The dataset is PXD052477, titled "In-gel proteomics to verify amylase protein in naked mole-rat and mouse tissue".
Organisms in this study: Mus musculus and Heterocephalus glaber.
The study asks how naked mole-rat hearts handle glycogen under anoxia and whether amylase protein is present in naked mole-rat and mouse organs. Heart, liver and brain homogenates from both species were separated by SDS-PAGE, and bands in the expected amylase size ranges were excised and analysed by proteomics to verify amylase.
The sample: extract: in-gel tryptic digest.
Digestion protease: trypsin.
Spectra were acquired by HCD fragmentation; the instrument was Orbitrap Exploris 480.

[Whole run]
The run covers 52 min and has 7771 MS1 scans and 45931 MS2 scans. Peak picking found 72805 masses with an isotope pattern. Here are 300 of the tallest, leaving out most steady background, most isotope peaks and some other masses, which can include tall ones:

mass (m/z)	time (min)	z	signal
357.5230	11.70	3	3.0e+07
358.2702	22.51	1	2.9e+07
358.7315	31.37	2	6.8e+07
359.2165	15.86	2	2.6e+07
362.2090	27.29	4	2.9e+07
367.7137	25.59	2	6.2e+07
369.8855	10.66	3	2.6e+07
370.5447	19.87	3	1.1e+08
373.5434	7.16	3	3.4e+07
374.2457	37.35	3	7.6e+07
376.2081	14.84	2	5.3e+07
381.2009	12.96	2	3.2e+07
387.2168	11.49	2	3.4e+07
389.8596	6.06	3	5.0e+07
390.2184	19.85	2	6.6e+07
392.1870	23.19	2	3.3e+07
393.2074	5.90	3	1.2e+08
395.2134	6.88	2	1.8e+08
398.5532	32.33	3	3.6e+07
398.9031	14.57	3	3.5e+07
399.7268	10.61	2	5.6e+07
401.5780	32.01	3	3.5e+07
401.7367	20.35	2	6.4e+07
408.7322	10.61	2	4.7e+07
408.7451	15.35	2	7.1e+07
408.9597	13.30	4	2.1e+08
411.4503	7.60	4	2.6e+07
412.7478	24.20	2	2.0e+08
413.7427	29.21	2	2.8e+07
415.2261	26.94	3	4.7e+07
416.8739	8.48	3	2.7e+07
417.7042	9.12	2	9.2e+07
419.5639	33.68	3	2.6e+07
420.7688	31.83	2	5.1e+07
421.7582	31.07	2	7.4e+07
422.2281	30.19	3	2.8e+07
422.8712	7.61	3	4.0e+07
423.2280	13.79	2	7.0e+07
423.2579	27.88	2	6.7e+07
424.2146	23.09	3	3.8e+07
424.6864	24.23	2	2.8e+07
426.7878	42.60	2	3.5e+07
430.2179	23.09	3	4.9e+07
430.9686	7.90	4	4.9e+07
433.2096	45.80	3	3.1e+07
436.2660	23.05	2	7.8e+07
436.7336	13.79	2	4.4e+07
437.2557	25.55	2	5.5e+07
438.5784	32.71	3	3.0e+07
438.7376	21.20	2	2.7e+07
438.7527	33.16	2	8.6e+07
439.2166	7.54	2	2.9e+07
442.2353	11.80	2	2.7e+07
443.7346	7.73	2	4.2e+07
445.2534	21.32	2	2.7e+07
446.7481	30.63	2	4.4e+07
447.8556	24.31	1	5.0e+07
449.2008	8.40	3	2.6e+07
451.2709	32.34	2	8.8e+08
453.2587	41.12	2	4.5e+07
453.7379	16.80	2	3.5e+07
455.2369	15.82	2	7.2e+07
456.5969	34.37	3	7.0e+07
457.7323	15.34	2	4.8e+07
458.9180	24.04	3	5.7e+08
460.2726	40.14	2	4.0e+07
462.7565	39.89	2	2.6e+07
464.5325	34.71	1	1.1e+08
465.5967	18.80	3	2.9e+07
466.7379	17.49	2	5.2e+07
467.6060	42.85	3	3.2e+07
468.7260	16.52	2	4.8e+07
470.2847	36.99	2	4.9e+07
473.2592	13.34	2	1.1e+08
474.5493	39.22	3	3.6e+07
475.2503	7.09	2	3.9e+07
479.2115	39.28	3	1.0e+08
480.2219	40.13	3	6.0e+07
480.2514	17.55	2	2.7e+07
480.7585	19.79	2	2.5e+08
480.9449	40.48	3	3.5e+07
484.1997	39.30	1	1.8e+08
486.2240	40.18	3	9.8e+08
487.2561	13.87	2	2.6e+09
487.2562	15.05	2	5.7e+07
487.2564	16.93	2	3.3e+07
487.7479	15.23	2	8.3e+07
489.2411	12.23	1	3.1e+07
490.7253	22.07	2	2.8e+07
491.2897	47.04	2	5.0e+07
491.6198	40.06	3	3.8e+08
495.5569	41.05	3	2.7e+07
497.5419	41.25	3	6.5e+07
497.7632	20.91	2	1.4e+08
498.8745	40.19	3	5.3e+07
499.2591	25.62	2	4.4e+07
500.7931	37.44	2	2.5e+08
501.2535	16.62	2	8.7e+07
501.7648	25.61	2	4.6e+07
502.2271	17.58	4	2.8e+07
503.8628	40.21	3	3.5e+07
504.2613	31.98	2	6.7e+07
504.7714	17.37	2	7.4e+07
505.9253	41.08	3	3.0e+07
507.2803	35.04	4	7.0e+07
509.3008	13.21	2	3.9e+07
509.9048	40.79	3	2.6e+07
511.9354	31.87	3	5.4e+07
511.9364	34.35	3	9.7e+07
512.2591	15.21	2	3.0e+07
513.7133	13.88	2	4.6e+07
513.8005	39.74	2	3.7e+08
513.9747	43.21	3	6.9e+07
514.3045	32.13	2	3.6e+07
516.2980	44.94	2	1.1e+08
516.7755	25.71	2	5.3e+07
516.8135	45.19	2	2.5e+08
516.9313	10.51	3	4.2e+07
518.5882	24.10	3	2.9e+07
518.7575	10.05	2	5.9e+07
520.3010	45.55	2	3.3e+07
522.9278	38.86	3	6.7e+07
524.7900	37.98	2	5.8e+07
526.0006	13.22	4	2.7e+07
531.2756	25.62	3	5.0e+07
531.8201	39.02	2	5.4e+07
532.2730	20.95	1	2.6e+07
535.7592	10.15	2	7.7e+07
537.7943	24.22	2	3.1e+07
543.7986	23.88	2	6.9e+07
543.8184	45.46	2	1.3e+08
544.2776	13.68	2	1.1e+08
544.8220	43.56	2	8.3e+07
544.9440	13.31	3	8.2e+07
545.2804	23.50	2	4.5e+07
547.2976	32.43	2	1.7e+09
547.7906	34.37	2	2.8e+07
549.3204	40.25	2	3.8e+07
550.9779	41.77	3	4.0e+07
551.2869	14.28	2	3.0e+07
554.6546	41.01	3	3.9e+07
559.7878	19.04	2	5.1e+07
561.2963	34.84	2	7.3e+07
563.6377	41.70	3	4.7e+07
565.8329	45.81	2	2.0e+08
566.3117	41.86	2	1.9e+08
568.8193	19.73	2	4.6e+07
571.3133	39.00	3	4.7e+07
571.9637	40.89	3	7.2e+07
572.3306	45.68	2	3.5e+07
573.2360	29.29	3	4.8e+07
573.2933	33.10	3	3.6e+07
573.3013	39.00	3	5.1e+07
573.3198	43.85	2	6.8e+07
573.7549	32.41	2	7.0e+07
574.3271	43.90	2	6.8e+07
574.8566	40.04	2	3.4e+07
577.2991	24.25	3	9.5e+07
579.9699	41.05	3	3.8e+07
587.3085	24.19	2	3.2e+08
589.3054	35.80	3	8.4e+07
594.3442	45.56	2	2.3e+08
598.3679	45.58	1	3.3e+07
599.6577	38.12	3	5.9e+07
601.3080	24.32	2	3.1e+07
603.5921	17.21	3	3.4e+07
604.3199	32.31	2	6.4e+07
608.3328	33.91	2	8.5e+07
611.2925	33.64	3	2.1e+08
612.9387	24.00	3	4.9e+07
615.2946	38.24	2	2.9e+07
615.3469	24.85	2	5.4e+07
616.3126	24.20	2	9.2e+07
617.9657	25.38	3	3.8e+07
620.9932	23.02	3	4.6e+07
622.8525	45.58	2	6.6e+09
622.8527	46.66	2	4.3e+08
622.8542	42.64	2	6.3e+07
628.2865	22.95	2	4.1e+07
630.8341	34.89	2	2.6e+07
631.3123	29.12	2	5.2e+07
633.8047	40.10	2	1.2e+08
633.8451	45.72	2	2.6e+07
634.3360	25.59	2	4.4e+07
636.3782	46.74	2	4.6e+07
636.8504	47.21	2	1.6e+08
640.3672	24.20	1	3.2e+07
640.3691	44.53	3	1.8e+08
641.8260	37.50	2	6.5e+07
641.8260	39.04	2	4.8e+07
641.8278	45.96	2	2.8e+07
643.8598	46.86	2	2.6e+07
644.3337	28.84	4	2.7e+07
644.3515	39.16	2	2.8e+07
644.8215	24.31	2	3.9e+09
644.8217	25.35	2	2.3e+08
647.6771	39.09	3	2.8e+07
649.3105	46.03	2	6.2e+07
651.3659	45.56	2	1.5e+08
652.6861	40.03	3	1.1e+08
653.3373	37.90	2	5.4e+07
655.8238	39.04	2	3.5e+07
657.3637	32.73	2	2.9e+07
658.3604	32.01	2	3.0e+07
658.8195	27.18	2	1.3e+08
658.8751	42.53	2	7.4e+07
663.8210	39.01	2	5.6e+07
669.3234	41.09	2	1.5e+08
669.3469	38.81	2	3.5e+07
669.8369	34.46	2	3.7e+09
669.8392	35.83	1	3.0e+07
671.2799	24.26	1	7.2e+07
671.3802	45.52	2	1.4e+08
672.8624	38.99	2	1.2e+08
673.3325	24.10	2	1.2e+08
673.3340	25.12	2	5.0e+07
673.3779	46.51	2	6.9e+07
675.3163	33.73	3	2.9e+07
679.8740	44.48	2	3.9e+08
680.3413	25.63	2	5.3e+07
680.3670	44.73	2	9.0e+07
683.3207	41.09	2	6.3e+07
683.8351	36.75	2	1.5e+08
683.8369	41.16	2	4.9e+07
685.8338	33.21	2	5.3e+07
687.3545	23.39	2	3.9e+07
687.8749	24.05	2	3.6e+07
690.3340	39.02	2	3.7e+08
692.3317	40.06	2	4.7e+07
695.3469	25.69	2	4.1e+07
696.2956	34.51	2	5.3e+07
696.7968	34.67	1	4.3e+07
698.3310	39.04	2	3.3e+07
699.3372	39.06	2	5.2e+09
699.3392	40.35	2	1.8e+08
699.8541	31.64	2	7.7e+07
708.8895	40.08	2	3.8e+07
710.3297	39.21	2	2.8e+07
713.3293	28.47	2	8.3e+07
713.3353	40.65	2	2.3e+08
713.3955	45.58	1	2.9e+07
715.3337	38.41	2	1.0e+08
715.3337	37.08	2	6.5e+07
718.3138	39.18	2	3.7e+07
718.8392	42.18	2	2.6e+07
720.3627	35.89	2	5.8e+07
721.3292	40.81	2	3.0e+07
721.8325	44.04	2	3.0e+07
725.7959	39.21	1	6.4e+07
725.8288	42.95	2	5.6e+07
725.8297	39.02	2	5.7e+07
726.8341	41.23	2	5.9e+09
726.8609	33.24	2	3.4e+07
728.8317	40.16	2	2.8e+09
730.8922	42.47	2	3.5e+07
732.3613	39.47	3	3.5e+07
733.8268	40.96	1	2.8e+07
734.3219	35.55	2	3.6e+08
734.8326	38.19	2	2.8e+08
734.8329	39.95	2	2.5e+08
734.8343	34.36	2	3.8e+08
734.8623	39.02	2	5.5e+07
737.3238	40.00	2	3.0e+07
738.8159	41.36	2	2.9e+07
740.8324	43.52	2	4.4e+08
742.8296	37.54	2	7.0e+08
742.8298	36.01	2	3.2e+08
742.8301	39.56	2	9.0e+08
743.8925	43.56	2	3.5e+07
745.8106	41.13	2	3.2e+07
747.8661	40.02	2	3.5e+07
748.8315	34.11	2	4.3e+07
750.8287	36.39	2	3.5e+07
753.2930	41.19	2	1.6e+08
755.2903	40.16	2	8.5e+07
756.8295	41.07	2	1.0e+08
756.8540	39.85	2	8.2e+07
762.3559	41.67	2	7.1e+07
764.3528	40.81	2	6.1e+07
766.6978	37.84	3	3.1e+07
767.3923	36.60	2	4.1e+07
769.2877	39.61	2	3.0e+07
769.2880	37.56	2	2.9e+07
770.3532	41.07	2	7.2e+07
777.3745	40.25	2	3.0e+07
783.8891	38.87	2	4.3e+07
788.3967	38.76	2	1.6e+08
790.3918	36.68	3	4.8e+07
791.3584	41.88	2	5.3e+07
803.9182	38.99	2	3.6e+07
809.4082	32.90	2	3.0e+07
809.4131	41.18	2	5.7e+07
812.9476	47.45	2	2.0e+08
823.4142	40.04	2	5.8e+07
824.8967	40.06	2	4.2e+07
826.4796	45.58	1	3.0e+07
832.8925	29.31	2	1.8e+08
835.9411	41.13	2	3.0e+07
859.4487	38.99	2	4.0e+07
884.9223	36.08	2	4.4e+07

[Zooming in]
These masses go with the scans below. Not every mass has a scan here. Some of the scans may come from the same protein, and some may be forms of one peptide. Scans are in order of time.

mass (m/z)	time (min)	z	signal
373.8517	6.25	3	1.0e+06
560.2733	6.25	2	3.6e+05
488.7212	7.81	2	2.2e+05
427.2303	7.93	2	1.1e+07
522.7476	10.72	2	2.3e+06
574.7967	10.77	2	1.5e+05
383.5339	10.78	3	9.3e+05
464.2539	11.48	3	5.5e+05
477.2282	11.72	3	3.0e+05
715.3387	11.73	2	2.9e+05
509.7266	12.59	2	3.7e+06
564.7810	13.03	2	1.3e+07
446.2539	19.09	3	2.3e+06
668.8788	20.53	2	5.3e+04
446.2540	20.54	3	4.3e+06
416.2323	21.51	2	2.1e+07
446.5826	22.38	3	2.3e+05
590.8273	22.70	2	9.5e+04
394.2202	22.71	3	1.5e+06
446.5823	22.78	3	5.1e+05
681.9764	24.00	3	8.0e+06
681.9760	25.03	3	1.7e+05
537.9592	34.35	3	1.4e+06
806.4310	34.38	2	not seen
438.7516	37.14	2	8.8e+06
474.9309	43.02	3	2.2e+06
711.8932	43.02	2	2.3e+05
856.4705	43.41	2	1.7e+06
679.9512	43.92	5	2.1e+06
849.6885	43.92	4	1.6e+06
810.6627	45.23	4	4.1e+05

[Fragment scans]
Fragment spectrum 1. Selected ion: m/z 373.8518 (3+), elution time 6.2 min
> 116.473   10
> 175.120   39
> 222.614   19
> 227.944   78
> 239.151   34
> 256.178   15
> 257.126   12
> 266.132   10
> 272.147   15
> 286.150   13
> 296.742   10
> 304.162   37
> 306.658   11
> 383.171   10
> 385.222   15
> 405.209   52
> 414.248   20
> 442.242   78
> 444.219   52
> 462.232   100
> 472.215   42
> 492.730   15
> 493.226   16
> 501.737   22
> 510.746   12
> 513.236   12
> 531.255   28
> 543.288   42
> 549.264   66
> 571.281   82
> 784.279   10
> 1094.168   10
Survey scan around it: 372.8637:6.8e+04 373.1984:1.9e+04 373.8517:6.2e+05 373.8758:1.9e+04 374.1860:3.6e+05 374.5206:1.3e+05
Possible identities:
1. VREGESGTER: 99%
Peak assignments:
175.12 → y1+
222.61 → y4-H2O++
239.15 → b2-NH3+
256.18 → b2+
266.13 → y5-H2O++
286.15 → b5++
304.16 → y2+
385.22 → b3+
405.21 → y3+
414.25 → a4+
442.24 → b4+
444.22 → y4-H2O+
462.23 → y4+
472.22 → int(REGE)
501.74 → y9-H2O++
510.75 → y9++
531.26 → y5-H2O+
543.29 → a5+
549.26 → y5+
571.28 → b5+

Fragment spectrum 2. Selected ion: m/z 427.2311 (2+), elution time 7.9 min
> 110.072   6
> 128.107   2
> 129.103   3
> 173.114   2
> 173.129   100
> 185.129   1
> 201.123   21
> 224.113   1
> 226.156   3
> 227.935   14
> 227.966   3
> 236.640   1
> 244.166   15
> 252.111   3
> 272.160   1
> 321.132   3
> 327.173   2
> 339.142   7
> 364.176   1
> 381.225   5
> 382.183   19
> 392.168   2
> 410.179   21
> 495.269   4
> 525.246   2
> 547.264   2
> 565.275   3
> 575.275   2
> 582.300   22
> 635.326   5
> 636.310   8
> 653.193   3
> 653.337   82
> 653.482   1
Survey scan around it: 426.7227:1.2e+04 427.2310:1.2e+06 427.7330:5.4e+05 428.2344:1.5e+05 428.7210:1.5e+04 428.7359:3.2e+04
Possible identities:
1. SLASNHPK: 99%
Peak assignments:
110.07 → imm. H
129.10 → y1-H2O+
173.13 → a2+
185.13 → int(LA)
201.12 → b2+
224.11 → int(NH-CO)
226.16 → y2-H2O+
244.17 → y2+
252.11 → int(NH)
272.16 → b3+
321.13 → int(SNH-H2O)
327.17 → y6++
339.14 → int(SNH)
381.23 → y3+
410.18 → int(ASNH)
495.27 → y4+
565.28 → y5-NH3+
582.30 → y5+
635.33 → y6-H2O+
636.31 → y6-NH3+
653.34 → y6+

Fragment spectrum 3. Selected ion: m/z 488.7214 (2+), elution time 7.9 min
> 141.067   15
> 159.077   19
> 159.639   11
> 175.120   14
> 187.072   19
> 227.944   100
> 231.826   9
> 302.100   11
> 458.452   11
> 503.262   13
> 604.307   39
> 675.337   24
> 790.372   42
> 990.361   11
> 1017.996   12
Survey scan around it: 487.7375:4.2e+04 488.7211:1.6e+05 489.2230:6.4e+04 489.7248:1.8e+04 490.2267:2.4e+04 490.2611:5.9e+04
Possible identities:
1. GEDATQAER: 99%
Peak assignments:
159.08 → a2+
175.12 → y1+
187.07 → b2+
302.10 → b3+
503.26 → y4+
604.31 → y5+
790.37 → y7+

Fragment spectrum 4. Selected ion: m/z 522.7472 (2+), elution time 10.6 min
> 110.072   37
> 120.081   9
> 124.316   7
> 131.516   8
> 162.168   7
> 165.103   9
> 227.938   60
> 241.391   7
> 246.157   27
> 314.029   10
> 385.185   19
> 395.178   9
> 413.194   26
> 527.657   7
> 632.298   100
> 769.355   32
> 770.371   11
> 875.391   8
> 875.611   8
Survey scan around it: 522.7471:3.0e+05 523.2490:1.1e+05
Possible identities:
1. FQHPSSDAR: 90%
Peak assignments:
110.07 → imm. H
120.08 → imm. F
246.16 → y2+
385.19 → y7++
395.18 → b3-H2O+
413.19 → b3+
632.30 → y6+
769.36 → y7+

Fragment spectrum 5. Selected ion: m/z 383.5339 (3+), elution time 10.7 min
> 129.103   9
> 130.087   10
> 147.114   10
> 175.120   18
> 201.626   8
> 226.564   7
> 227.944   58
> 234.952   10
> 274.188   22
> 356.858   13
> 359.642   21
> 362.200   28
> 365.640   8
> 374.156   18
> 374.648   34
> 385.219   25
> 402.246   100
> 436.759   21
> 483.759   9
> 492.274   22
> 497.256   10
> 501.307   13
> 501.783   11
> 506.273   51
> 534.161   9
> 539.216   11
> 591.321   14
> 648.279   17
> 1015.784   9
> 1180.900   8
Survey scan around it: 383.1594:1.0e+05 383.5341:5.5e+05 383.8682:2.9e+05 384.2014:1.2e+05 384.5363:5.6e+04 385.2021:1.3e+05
Possible identities:
1. M[Oxidation]ERQSVQVR: 99%
Peak assignments:
175.12 → y1+
201.63 → y3++
274.19 → y2+
362.20 → p-CH4SO+++
385.22 → y3-NH3+
402.25 → y3+
436.76 → y7++
492.27 → y8-H2O++
501.31 → y4+
648.28 → b5+

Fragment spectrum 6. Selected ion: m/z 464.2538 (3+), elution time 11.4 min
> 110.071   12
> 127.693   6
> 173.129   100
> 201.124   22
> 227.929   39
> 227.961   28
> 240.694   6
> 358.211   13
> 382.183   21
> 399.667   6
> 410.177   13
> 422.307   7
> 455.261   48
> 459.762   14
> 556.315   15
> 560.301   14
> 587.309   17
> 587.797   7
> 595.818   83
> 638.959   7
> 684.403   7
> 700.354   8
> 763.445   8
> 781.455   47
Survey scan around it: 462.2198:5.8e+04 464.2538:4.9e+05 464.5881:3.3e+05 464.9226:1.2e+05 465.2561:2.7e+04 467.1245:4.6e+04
Relative to scan 2, this peptide measures about 537.29 Da heavier. Shared peaks include that scan's b2+. Moved by the same mass, divided by the ion's charge: scan 2's y2+ to 781.46 (y8+ here), y6++ to 595.82 (y12++ here).
Possible identities:
1. SLASNHPKTPPGGK: 99%
Peak assignments:
110.07 → imm. H
173.13 → a2+
201.12 → b2+
358.21 → y4+
410.18 → int(ASNH)
455.26 → y5+
459.76 → y9++
556.32 → y6+
560.30 → y11++
587.31 → y12-NH3++
595.82 → y12++
684.40 → y7+
763.45 → y8-H2O+
781.46 → y8+

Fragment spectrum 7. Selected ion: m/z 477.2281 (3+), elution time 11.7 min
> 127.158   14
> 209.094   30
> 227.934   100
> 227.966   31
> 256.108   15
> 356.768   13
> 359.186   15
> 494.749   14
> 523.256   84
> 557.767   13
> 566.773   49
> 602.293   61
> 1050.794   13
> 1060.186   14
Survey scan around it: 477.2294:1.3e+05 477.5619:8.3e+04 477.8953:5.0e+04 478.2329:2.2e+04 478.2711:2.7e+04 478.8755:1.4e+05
Possible identities:
1. EPASGAAEAEGERR: 90%
Peak assignments:
209.09 → b2-H2O+
359.19 → y6++
494.75 → y9++
523.26 → y10++
557.77 → y11-H2O++
566.77 → y11++
602.29 → y12++

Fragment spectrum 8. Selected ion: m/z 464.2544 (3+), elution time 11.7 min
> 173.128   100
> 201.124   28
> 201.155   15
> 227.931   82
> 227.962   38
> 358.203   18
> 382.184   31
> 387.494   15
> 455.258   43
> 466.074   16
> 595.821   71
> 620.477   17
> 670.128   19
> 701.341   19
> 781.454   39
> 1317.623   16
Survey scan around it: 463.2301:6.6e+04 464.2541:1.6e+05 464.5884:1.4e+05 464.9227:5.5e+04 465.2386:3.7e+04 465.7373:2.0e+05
The same precursor as scan 6 and at about the same time. The peaks in common include scan 6's b2+, y4+, y5+, y8+ and y12++.
Possible identities:
1. SLASNHPKTPPGGK: 90%
Peak assignments:
173.13 → a2+
201.12 → b2+
358.20 → y4+
455.26 → y5+
595.82 → y12++
781.45 → y8+

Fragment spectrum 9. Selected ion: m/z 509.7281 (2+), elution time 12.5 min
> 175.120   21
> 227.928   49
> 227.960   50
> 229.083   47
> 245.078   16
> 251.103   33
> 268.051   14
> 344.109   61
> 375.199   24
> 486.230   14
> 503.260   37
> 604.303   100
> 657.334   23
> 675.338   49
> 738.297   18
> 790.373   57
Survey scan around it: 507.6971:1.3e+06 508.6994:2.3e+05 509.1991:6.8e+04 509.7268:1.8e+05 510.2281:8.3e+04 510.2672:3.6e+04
Against scan 3, this peptide measures about 42.01 Da heavier. Shared peaks include scan 3's y1+, y4+, y5+ and y7+. Shifted by that mass: that scan's b2+ to 229.08, b3+ to 344.11.
Possible identities:
1. [Acetyl]-GEDATQAER: 99%
Peak assignments:
175.12 → y1+
229.08 → b2+
245.08 → int(ED)
344.11 → b3+
375.20 → y3+
486.23 → y4-NH3+
503.26 → y4+
604.30 → y5+
657.33 → y6-H2O+
675.34 → y6+
790.37 → y7+

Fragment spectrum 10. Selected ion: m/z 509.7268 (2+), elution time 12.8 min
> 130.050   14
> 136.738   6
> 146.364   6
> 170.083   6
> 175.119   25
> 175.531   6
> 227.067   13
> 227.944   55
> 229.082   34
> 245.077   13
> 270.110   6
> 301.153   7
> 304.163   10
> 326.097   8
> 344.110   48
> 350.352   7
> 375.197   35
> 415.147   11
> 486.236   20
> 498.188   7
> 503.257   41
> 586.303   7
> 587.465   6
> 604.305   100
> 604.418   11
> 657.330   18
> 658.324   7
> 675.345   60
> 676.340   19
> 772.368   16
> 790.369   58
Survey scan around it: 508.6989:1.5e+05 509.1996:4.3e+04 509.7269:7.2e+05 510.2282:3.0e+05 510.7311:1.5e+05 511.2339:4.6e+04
The same precursor as scan 9 and at about the same time. Recurring here: that scan's b2+, b3+, y1+, y3+, y4+, y5+, y6+ and y7+.
Possible identities:
1. [Acetyl]-GEDATQAER: 99%
Peak assignments:
175.12 → y1+
227.07 → int(ED-H2O)
229.08 → b2+
245.08 → int(ED)
301.15 → int(ATQ)
304.16 → y2+
326.10 → b3-H2O+
344.11 → b3+
375.20 → y3+
415.15 → b4+
486.24 → y4-NH3+
498.19 → b5-H2O+
503.26 → y4+
586.30 → y5-H2O+
604.31 → y5+
657.33 → y6-H2O+
658.32 → y6-NH3+
675.35 → y6+
772.37 → y7-H2O+
790.37 → y7+

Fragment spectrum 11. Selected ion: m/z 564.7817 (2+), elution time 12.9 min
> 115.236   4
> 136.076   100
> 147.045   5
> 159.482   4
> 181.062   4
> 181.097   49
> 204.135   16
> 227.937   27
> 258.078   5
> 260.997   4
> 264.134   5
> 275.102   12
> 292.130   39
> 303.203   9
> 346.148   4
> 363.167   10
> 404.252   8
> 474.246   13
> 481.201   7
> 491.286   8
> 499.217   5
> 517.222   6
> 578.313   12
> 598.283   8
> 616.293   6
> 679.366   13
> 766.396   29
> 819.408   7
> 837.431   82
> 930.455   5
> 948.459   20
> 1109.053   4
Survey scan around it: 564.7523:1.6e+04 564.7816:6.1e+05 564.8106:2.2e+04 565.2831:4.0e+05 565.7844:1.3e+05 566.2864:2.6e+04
Possible identities:
1. YQASTSSTVGK: 99%
Peak assignments:
136.08 → imm. Y
204.14 → y2+
264.13 → a2+
275.10 → b2-NH3+
292.13 → b2+
303.20 → y3+
363.17 → b3+
404.25 → y4+
474.25 → y10-H2O++
491.29 → y5+
578.31 → y6+
679.37 → y7+
766.40 → y8+
837.43 → y9+
948.46 → y10-NH3+

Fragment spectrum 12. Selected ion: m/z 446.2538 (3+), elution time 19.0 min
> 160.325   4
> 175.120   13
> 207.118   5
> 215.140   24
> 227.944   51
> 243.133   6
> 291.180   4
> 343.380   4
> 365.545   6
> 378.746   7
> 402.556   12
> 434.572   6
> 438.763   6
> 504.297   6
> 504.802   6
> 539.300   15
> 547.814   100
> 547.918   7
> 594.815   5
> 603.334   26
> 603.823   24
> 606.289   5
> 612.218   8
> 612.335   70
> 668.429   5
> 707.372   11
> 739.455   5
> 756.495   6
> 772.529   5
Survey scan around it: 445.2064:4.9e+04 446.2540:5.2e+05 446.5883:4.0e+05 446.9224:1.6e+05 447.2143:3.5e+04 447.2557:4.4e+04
Possible identities:
1. LESNHAQLLRR: 95%
Peak assignments:
175.12 → y1+
215.14 → a2+
243.13 → b2+
365.55 → y9+++
378.75 → y6++
438.76 → y7-NH3++
504.30 → y8++
504.80 → y8++ 13C
539.30 → y9-NH3++
547.81 → y9++
603.33 → y10-H2O++
603.82 → y10-NH3++
612.34 → y10++
739.46 → y6-NH3+

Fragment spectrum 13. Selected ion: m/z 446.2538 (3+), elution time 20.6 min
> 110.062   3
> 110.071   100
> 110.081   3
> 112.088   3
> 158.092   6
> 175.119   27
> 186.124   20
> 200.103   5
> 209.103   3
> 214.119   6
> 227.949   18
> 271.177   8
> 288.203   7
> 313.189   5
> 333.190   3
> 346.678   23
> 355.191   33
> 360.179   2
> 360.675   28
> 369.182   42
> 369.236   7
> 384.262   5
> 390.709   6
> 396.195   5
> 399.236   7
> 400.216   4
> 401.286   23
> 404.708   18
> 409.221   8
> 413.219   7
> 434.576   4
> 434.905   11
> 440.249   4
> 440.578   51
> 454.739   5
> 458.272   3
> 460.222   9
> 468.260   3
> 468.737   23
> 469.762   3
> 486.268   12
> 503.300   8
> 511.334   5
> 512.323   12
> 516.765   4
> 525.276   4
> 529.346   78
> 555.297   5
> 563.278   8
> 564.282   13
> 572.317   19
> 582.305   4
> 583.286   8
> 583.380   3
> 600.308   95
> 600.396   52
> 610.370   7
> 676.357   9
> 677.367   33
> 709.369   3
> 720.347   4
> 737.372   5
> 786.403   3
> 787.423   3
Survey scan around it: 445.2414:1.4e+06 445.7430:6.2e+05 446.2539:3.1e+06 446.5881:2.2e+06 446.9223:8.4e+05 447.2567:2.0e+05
Possible identities:
1. RLESNHAQLLR: 99%
Peak assignments:
110.07 → imm. H
112.09 → imm. R-NH3
158.09 → y1-NH3+
175.12 → y1+
200.10 → int(AQ)
209.10 → int(HA)
271.18 → y2-NH3+
288.20 → y2+
313.19 → int(AQL)
360.18 → b6-H2O++
360.68 → b6-NH3++
384.26 → y3-NH3+
396.20 → b7-NH3++
399.24 → b3+
401.29 → y3+
404.71 → b7++
440.25 → p-H2O+++
440.58 → p-NH3+++
458.27 → a4+
460.22 → b8-NH3++
468.26 → b4-H2O+
468.74 → b8++
469.76 → y8++
486.27 → b4+
511.33 → y4-H2O+
512.32 → y4-NH3+
516.77 → b9-NH3++
525.28 → b9++
529.35 → y4+
572.32 → a5+
582.31 → b5-H2O+
583.29 → b5-NH3+
600.31 → b5+
720.35 → b6-NH3+
737.37 → b6+

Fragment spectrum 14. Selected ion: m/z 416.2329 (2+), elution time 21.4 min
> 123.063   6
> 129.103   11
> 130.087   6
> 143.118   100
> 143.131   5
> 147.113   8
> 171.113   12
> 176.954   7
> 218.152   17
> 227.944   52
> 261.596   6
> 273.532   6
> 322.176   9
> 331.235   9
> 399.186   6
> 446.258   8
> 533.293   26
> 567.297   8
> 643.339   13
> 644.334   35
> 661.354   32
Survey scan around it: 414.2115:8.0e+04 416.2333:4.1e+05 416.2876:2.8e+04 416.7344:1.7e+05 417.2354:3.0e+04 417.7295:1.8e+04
Possible identities:
1. GIQSDLAK: 99%
Peak assignments:
129.10 → y1-H2O+
130.09 → y1-NH3+
143.12 → a2+
147.11 → y1+
171.11 → b2+
218.15 → y2+
322.18 → y6-H2O++
331.24 → y3+
446.26 → y4+
533.29 → y5+
643.34 → y6-H2O+
644.33 → y6-NH3+
661.35 → y6+

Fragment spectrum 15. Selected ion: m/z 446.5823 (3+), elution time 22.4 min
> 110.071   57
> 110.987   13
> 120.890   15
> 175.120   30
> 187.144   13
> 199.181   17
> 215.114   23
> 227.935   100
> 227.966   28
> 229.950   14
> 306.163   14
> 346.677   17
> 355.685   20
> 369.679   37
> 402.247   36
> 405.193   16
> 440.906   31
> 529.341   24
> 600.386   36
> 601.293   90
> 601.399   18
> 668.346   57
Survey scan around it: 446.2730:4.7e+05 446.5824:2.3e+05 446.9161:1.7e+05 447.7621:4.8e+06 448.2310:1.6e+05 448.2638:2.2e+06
Against scan 13, this peptide measures about 0.99 Da heavier. The peaks in common include that scan's y1+ and y4+. Shifted by that mass, divided by the ion's charge: scan 13's b5+ to 601.29, b7++ to 405.19.
Possible identities:
1. RLESN[Deamidated]HAQLLR: 75%
Peak assignments:
110.07 → imm. H
175.12 → y1+
369.68 → b6++
405.19 → b7++
440.91 → p-NH3+++
529.34 → y4+
600.39 → y5+
601.29 → b5+

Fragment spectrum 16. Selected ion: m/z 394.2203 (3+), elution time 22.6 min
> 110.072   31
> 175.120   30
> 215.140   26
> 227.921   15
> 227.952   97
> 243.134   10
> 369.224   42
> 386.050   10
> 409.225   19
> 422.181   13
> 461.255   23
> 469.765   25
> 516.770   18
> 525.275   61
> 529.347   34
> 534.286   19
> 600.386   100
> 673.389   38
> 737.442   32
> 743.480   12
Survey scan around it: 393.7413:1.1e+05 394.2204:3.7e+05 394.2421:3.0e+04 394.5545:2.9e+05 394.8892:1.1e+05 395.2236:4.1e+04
Compared with scan 12, this peptide measures about 156.10 Da lighter. Shared peaks include that scan's b2+ and y1+. Moved by the same mass, divided by the ion's charge: scan 12's y9++ to 469.77 (y8++ here), y10++ to 534.29 (y9++ here).
Possible identities:
1. LESNHAQLLR: 99%
Peak assignments:
110.07 → imm. H
175.12 → y1+
215.14 → a2+
243.13 → b2+
369.22 → y6++
461.26 → y8-NH3++
469.77 → y8++
525.28 → y9-H2O++
529.35 → y4+
534.29 → y9++
600.39 → y5+
737.44 → y6+

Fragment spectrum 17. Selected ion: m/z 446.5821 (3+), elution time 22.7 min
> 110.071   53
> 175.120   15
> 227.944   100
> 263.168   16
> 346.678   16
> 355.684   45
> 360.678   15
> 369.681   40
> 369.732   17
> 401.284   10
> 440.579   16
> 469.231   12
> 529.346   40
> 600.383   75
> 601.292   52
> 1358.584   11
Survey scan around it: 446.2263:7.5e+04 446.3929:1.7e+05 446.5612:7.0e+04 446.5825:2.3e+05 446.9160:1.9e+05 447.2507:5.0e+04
Against scan 13, the neutral mass is about 0.98 Da heavier. The peaks in common include scan 13's y1+, y3+ and y4+. Moved by the same mass, divided by the ion's charge: scan 13's b5+ to 601.29, b8++ to 469.23.
Possible identities:
1. RLESN[Deamidated]HAQLLR: 95%
Peak assignments:
110.07 → imm. H
175.12 → y1+
360.68 → b6-H2O++
369.68 → b6++
401.28 → y3+
440.58 → p-H2O+++
469.23 → b8++
529.35 → y4+
600.38 → y5+
601.29 → b5+

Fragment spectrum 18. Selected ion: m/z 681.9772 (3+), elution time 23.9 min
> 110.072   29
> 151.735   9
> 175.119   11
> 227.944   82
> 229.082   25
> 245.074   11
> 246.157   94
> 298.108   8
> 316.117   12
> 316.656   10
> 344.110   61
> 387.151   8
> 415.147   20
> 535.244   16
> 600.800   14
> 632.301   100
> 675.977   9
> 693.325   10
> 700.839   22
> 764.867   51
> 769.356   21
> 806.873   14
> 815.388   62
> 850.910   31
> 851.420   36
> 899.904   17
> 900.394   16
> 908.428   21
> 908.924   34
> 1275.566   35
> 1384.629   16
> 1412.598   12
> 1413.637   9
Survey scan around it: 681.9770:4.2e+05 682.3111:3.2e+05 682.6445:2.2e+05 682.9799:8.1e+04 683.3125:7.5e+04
Compared with scan 9, this peptide measures about 1025.47 Da heavier. Shared peaks include scan 9's b2+, b3+ and y1+.
Possible identities:
1. [Acetyl]-GEDATQAERFQHPSSDAR: 99%
Peak assignments:
110.07 → imm. H
175.12 → y1+
229.08 → b2+
246.16 → y2+
316.12 → a3+
316.66 → y6++
344.11 → b3+
387.15 → a4+
415.15 → b4+
535.24 → y5+
600.80 → y10++
632.30 → y6+
675.98 → p-H2O+++
700.84 → y12++
764.87 → y13++
769.36 → y7+
806.87 → y14-NH3++
815.39 → y14++
850.91 → y15++
899.90 → y16-NH3++
908.43 → y16++
908.92 → y16++ 13C
1275.57 → b11+

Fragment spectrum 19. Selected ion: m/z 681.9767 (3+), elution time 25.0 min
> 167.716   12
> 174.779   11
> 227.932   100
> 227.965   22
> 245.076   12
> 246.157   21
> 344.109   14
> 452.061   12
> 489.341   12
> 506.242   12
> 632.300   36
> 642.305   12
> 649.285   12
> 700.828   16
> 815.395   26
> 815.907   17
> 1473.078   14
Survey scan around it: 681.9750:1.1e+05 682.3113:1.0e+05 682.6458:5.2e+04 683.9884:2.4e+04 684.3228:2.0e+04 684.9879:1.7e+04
The same precursor as scan 18. Shared peaks include that scan's b3+, y2+, y6+, y12++ and y14++.
Possible identities:
1. [Acetyl]-GEDATQAERFQHPSSDAR: 90%
Peak assignments:
246.16 → y2+
344.11 → b3+
632.30 → y6+
700.83 → y12++
815.40 → y14++

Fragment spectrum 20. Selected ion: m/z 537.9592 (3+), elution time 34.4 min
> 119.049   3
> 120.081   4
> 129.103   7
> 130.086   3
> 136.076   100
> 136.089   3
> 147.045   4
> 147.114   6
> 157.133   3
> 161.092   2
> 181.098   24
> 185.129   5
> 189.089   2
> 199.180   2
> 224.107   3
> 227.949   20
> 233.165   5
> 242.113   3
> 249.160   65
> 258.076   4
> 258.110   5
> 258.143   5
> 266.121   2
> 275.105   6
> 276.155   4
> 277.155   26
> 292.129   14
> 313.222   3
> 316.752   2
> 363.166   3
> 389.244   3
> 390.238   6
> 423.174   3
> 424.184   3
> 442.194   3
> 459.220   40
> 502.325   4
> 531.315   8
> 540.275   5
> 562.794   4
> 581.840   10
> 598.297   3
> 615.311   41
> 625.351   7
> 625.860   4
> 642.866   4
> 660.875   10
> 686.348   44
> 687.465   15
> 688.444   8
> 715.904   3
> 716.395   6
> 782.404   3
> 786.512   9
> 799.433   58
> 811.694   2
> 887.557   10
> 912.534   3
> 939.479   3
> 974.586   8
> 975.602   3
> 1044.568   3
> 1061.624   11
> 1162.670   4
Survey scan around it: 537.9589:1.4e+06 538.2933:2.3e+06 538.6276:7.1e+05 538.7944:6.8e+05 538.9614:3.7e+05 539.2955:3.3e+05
Relative to scan 11, this peptide measures about 483.31 Da heavier. The peaks in common include scan 11's b2+ and b3+. Shifted by that mass: that scan's y3+ to 786.51 (y7+ here), y4+ to 887.56 (y8+ here), y5+ to 974.59 (y9+ here), y6+ to 1061.62 (y10+ here), y7+ to 1162.67 (y11+ here).
Possible identities:
1. YQASTSSTVGKLLEK: 99%
Peak assignments:
129.10 → y1-H2O+
130.09 → y1-NH3+
136.08 → imm. Y
147.11 → y1+
258.14 → y2-H2O+
275.11 → b2-NH3+
276.16 → y2+
292.13 → b2+
363.17 → b3+
389.24 → y3+
502.33 → y4+
531.32 → y10++
581.84 → y11++
625.35 → y12++
660.88 → y13++
715.90 → y14-H2O++
716.40 → y14-NH3++
786.51 → y7+
887.56 → y8+
974.59 → y9+
1061.62 → y10+
1162.67 → y11+

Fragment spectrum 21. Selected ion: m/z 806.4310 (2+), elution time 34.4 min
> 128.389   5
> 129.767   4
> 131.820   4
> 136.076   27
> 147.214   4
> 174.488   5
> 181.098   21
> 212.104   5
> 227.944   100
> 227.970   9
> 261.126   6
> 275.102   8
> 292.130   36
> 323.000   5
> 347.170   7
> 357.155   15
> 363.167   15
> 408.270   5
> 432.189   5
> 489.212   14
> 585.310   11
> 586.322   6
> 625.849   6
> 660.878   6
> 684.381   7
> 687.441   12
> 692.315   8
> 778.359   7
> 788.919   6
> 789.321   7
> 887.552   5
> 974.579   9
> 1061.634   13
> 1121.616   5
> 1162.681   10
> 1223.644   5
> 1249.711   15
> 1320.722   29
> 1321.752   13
The same neutral mass as scan 20, in a different charge state and at about the same time. Shared peaks include that scan's b2+, b3+, y8+, y9+, y10+, y11+ and y13++.
Possible identities:
1. YQASTSSTVGKLLEK: 99%
Peak assignments:
136.08 → imm. Y
275.10 → b2-NH3+
292.13 → b2+
363.17 → b3+
432.19 → b4-H2O+
660.88 → y13++
687.44 → y6+
887.55 → y8+
974.58 → y9+
1061.63 → y10+
1162.68 → y11+
1223.64 → b12+
1249.71 → y12+
1320.72 → y13+

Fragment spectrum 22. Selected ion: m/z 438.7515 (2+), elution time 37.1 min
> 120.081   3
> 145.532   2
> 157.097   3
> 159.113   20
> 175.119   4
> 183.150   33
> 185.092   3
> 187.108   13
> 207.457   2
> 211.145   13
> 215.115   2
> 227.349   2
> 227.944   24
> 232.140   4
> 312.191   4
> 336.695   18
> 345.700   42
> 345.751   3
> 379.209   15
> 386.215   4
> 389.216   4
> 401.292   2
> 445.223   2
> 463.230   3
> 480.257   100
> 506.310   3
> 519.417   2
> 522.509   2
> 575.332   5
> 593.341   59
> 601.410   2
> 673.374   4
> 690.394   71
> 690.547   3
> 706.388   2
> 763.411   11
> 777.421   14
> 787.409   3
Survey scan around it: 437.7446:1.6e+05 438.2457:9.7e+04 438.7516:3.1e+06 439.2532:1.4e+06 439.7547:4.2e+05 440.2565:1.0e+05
Possible identities:
1. VSPLTFGR: 99%
Peak assignments:
120.08 → imm. F
157.10 → int(SP-CO)
159.11 → a2+
175.12 → y1+
183.15 → int(PL-CO)
185.09 → int(SP)
187.11 → b2+
211.15 → int(PL)
215.12 → y2-NH3+
232.14 → y2+
312.19 → int(PLT)
336.70 → y6-H2O++
345.70 → y6++
379.21 → y3+
389.22 → y7++
463.23 → y4-NH3+
480.26 → y4+
575.33 → y5-H2O+
593.34 → y5+
673.37 → y6-NH3+
690.39 → y6+
777.42 → y7+

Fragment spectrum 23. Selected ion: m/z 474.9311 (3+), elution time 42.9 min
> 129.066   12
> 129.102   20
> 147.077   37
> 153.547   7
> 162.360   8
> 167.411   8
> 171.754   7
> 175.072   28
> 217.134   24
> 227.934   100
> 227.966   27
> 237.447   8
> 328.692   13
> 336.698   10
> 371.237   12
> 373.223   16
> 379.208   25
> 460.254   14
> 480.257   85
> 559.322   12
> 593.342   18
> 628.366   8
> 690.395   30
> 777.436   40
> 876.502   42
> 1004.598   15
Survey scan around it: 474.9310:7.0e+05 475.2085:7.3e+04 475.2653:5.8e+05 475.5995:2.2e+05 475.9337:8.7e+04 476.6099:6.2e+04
Relative to scan 22, the neutral mass is about 546.28 Da heavier. Shared peaks include that scan's y3+, y4+, y5+, y6+ and y7+.
Possible identities:
1. SSPFKVSPLTFGR: 99%
Peak assignments:
147.08 → a2+
175.07 → b2+
336.70 → y6-H2O++
373.22 → int(PFK)
379.21 → y3+
460.25 → int(SPFK)
480.26 → y4+
559.32 → int(PFKVS)
593.34 → y5+
690.40 → y6+
777.44 → y7+
876.50 → y8+
1004.60 → y9+

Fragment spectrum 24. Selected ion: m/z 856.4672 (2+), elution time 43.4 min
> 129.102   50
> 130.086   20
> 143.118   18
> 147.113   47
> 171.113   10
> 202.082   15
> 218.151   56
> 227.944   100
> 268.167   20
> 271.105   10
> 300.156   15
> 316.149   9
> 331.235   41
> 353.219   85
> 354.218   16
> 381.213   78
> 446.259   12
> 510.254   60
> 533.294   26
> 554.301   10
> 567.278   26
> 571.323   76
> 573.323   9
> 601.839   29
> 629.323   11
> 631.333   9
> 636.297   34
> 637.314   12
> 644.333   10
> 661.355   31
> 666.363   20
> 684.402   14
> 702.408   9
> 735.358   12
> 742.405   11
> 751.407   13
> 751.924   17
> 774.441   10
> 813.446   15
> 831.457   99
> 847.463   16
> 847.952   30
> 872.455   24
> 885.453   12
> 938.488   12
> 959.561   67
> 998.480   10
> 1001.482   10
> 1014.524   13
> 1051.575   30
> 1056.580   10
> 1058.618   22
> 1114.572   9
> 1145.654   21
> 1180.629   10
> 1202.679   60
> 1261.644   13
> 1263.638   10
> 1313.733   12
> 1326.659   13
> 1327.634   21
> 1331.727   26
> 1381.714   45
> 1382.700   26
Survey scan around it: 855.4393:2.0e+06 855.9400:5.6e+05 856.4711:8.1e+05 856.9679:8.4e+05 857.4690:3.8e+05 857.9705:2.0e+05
Compared with scan 14, the neutral mass is about 880.47 Da heavier. Recurring here: scan 14's y1+, y2+, y3+, y4+, y5+ and y6+. Moved by the same mass: scan 14's b2+ to 1051.58 (b11+ here).
Possible identities:
1. [Gln->pyro-Glu]-QVGLEGSVKGIQSDLAK: 99%
Peak assignments:
129.10 → y1-H2O+
130.09 → y1-NH3+
143.12 → int(GL-CO)
147.11 → y1+
171.11 → int(GL)
218.15 → y2+
300.16 → int(GLE)
316.15 → int(SDL)
331.24 → y3+
353.22 → a4+
381.21 → b4+
446.26 → y4+
510.25 → b5+
533.29 → y5+
567.28 → b6+
573.32 → y11++
601.84 → y12++
636.30 → b7-H2O+
644.33 → y6-NH3+
661.36 → y6+
666.36 → y13++
735.36 → b8-H2O+
742.41 → y15-H2O++
751.41 → y15++
774.44 → y7+
813.45 → y8-H2O+
831.46 → y8+
847.46 → p-H2O++
847.95 → p-NH3++
938.49 → b10+
959.56 → y9+
1051.58 → b11+
1058.62 → y10+
1145.65 → y11+
1202.68 → y12+
1331.73 → y13+
1381.71 → b14+

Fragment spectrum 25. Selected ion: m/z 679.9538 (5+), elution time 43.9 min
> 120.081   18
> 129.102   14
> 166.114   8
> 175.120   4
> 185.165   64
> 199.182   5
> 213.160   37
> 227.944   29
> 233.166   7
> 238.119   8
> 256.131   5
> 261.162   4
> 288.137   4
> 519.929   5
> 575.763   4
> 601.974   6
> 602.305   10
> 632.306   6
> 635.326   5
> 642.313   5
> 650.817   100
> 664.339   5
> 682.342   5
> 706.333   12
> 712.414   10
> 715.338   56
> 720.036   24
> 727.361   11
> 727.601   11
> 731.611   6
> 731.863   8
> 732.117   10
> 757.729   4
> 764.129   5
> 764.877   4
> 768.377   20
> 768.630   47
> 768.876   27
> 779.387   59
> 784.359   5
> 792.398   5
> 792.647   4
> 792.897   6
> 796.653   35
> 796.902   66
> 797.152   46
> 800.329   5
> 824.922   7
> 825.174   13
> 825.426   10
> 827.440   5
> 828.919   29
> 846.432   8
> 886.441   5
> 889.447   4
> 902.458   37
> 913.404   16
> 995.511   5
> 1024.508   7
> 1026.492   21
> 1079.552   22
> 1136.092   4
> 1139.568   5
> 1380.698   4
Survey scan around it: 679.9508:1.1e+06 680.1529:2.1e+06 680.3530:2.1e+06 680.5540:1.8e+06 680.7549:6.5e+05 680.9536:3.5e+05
Possible identities:
1. VLIFQEEHEIPASVFVKEPASGAAEAEGERR: 90%
Peak assignments:
120.08 → imm. F
166.11 → y2++
175.12 → y1+
185.17 → a2+
213.16 → b2+
233.17 → int(IF-CO)
238.12 → int(PAS-H2O)
256.13 → int(PAS)
261.16 → int(IF)
519.93 → y15+++
601.97 → y17+++
602.31 → y17+++ 13C
650.82 → y13++
706.33 → y14-H2O++
715.34 → y14++
720.04 → y21+++
757.73 → y22+++
779.39 → y15++
828.92 → y16++
846.43 → y24+++
889.45 → y25+++
902.46 → y17++
995.51 → y19++
1079.55 → y21++
1136.09 → y22++

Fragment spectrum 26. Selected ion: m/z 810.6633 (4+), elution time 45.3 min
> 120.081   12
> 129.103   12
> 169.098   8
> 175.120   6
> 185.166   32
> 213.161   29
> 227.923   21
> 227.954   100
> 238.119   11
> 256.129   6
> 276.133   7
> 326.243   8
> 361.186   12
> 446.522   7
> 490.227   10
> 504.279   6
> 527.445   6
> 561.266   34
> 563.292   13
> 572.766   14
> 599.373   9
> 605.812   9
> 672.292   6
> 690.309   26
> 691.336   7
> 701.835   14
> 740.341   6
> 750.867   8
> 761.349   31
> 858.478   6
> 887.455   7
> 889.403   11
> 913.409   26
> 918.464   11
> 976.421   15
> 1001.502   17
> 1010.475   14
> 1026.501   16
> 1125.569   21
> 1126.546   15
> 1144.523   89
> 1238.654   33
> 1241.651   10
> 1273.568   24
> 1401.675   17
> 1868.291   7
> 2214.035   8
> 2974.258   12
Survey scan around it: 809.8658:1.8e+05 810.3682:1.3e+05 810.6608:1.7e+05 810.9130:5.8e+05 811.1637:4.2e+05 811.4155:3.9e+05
Compared with scan 25, this peptide measures about 156.11 Da lighter. Shared peaks include that scan's b2+ and y1+. Moved by the same mass, divided by the ion's charge: that scan's y13++ to 572.77 (y12++ here), y16++ to 750.87 (y15++ here), y21++ to 1001.50 (y20++ here).
Possible identities:
1. VLIFQEEHEIPASVFVKEPASGAAEAEGER: 99%
Peak assignments:
120.08 → imm. F
169.10 → int(PA)
175.12 → y1+
185.17 → a2+
213.16 → b2+
238.12 → int(PAS-H2O)
256.13 → int(PAS)
276.13 → int(FQ)
326.24 → b3+
361.19 → y3+
490.23 → y4+
561.27 → y5+
563.29 → b9++
572.77 → y12++
672.29 → y6-H2O+
690.31 → y6+
750.87 → y15++
761.35 → y7+
889.40 → y9+
976.42 → y10+
1001.50 → y20++
1125.57 → b9+
1144.52 → y12+
1238.65 → b10+
1273.57 → y13+
1401.68 → y14+

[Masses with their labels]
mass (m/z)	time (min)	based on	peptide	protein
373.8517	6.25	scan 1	VREGESGTER	Cavin2
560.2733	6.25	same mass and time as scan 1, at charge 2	VREGESGTER	Cavin2
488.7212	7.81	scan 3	GEDATQAER	Cavin2
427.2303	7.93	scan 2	SLASNHPK	Cavin2
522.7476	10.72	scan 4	FQHPSSDAR	Cavin2
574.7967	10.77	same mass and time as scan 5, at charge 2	M[Oxidation]ERQSVQVR	Cavin2
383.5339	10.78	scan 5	M[Oxidation]ERQSVQVR	Cavin2
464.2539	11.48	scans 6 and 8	SLASNHPKTPPGGK	Cavin2
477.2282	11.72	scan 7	EPASGAAEAEGERR	Cavin2
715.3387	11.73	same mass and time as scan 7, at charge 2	EPASGAAEAEGERR	Cavin2
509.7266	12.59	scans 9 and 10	[Acetyl]-GEDATQAER	Cavin2
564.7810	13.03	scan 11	YQASTSSTVGK	Cavin2
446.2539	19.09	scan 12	LESNHAQLLRR	Cavin2
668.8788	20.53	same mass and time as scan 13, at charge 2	RLESNHAQLLR	Cavin2
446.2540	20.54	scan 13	RLESNHAQLLR	Cavin2
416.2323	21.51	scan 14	GIQSDLAK	Cavin2
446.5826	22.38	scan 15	RLESN[Deamidated]HAQLLR (uncertain)	Cavin2, if the peptide is right
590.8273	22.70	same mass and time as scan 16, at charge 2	LESNHAQLLR	Cavin2
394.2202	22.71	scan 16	LESNHAQLLR	Cavin2
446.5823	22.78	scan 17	RLESN[Deamidated]HAQLLR	Cavin2
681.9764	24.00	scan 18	[Acetyl]-GEDATQAERFQHPSSDAR	Cavin2
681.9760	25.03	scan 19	[Acetyl]-GEDATQAERFQHPSSDAR	Cavin2
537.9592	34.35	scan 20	YQASTSSTVGKLLEK	Cavin2
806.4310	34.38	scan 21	YQASTSSTVGKLLEK	Cavin2
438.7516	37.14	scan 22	VSPLTFGR	Cavin2
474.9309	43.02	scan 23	SSPFKVSPLTFGR	Cavin2
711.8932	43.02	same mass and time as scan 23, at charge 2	SSPFKVSPLTFGR	Cavin2
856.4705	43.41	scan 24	[Gln->pyro-Glu]-QVGLEGSVKGIQSDLAK	Cavin2
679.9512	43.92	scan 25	VLIFQEEHEIPASVFVKEPASGAAEAEGERR	Cavin2
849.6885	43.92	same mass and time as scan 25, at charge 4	VLIFQEEHEIPASVFVKEPASGAAEAEGERR	Cavin2
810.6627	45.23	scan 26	VLIFQEEHEIPASVFVKEPASGAAEAEGER	Cavin2

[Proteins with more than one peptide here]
- Scans 1, 2, 3, 4, 5, 6, 7, 8, 9, 10, 11, 12, 13, 14, 16, 17, 18, 19, 20, 21, 22, 23, 24, 25 and 26: 19 peptides of Serum deprivation-response protein (Cavin2, A0AAX6Q894, Heterocephalus glaber). These scans cover residues 2-19, 83-99, 103-117, 132-152, 157-187, 271-297 and 300-309 of its 386 residues. Scan 15 may belong here too.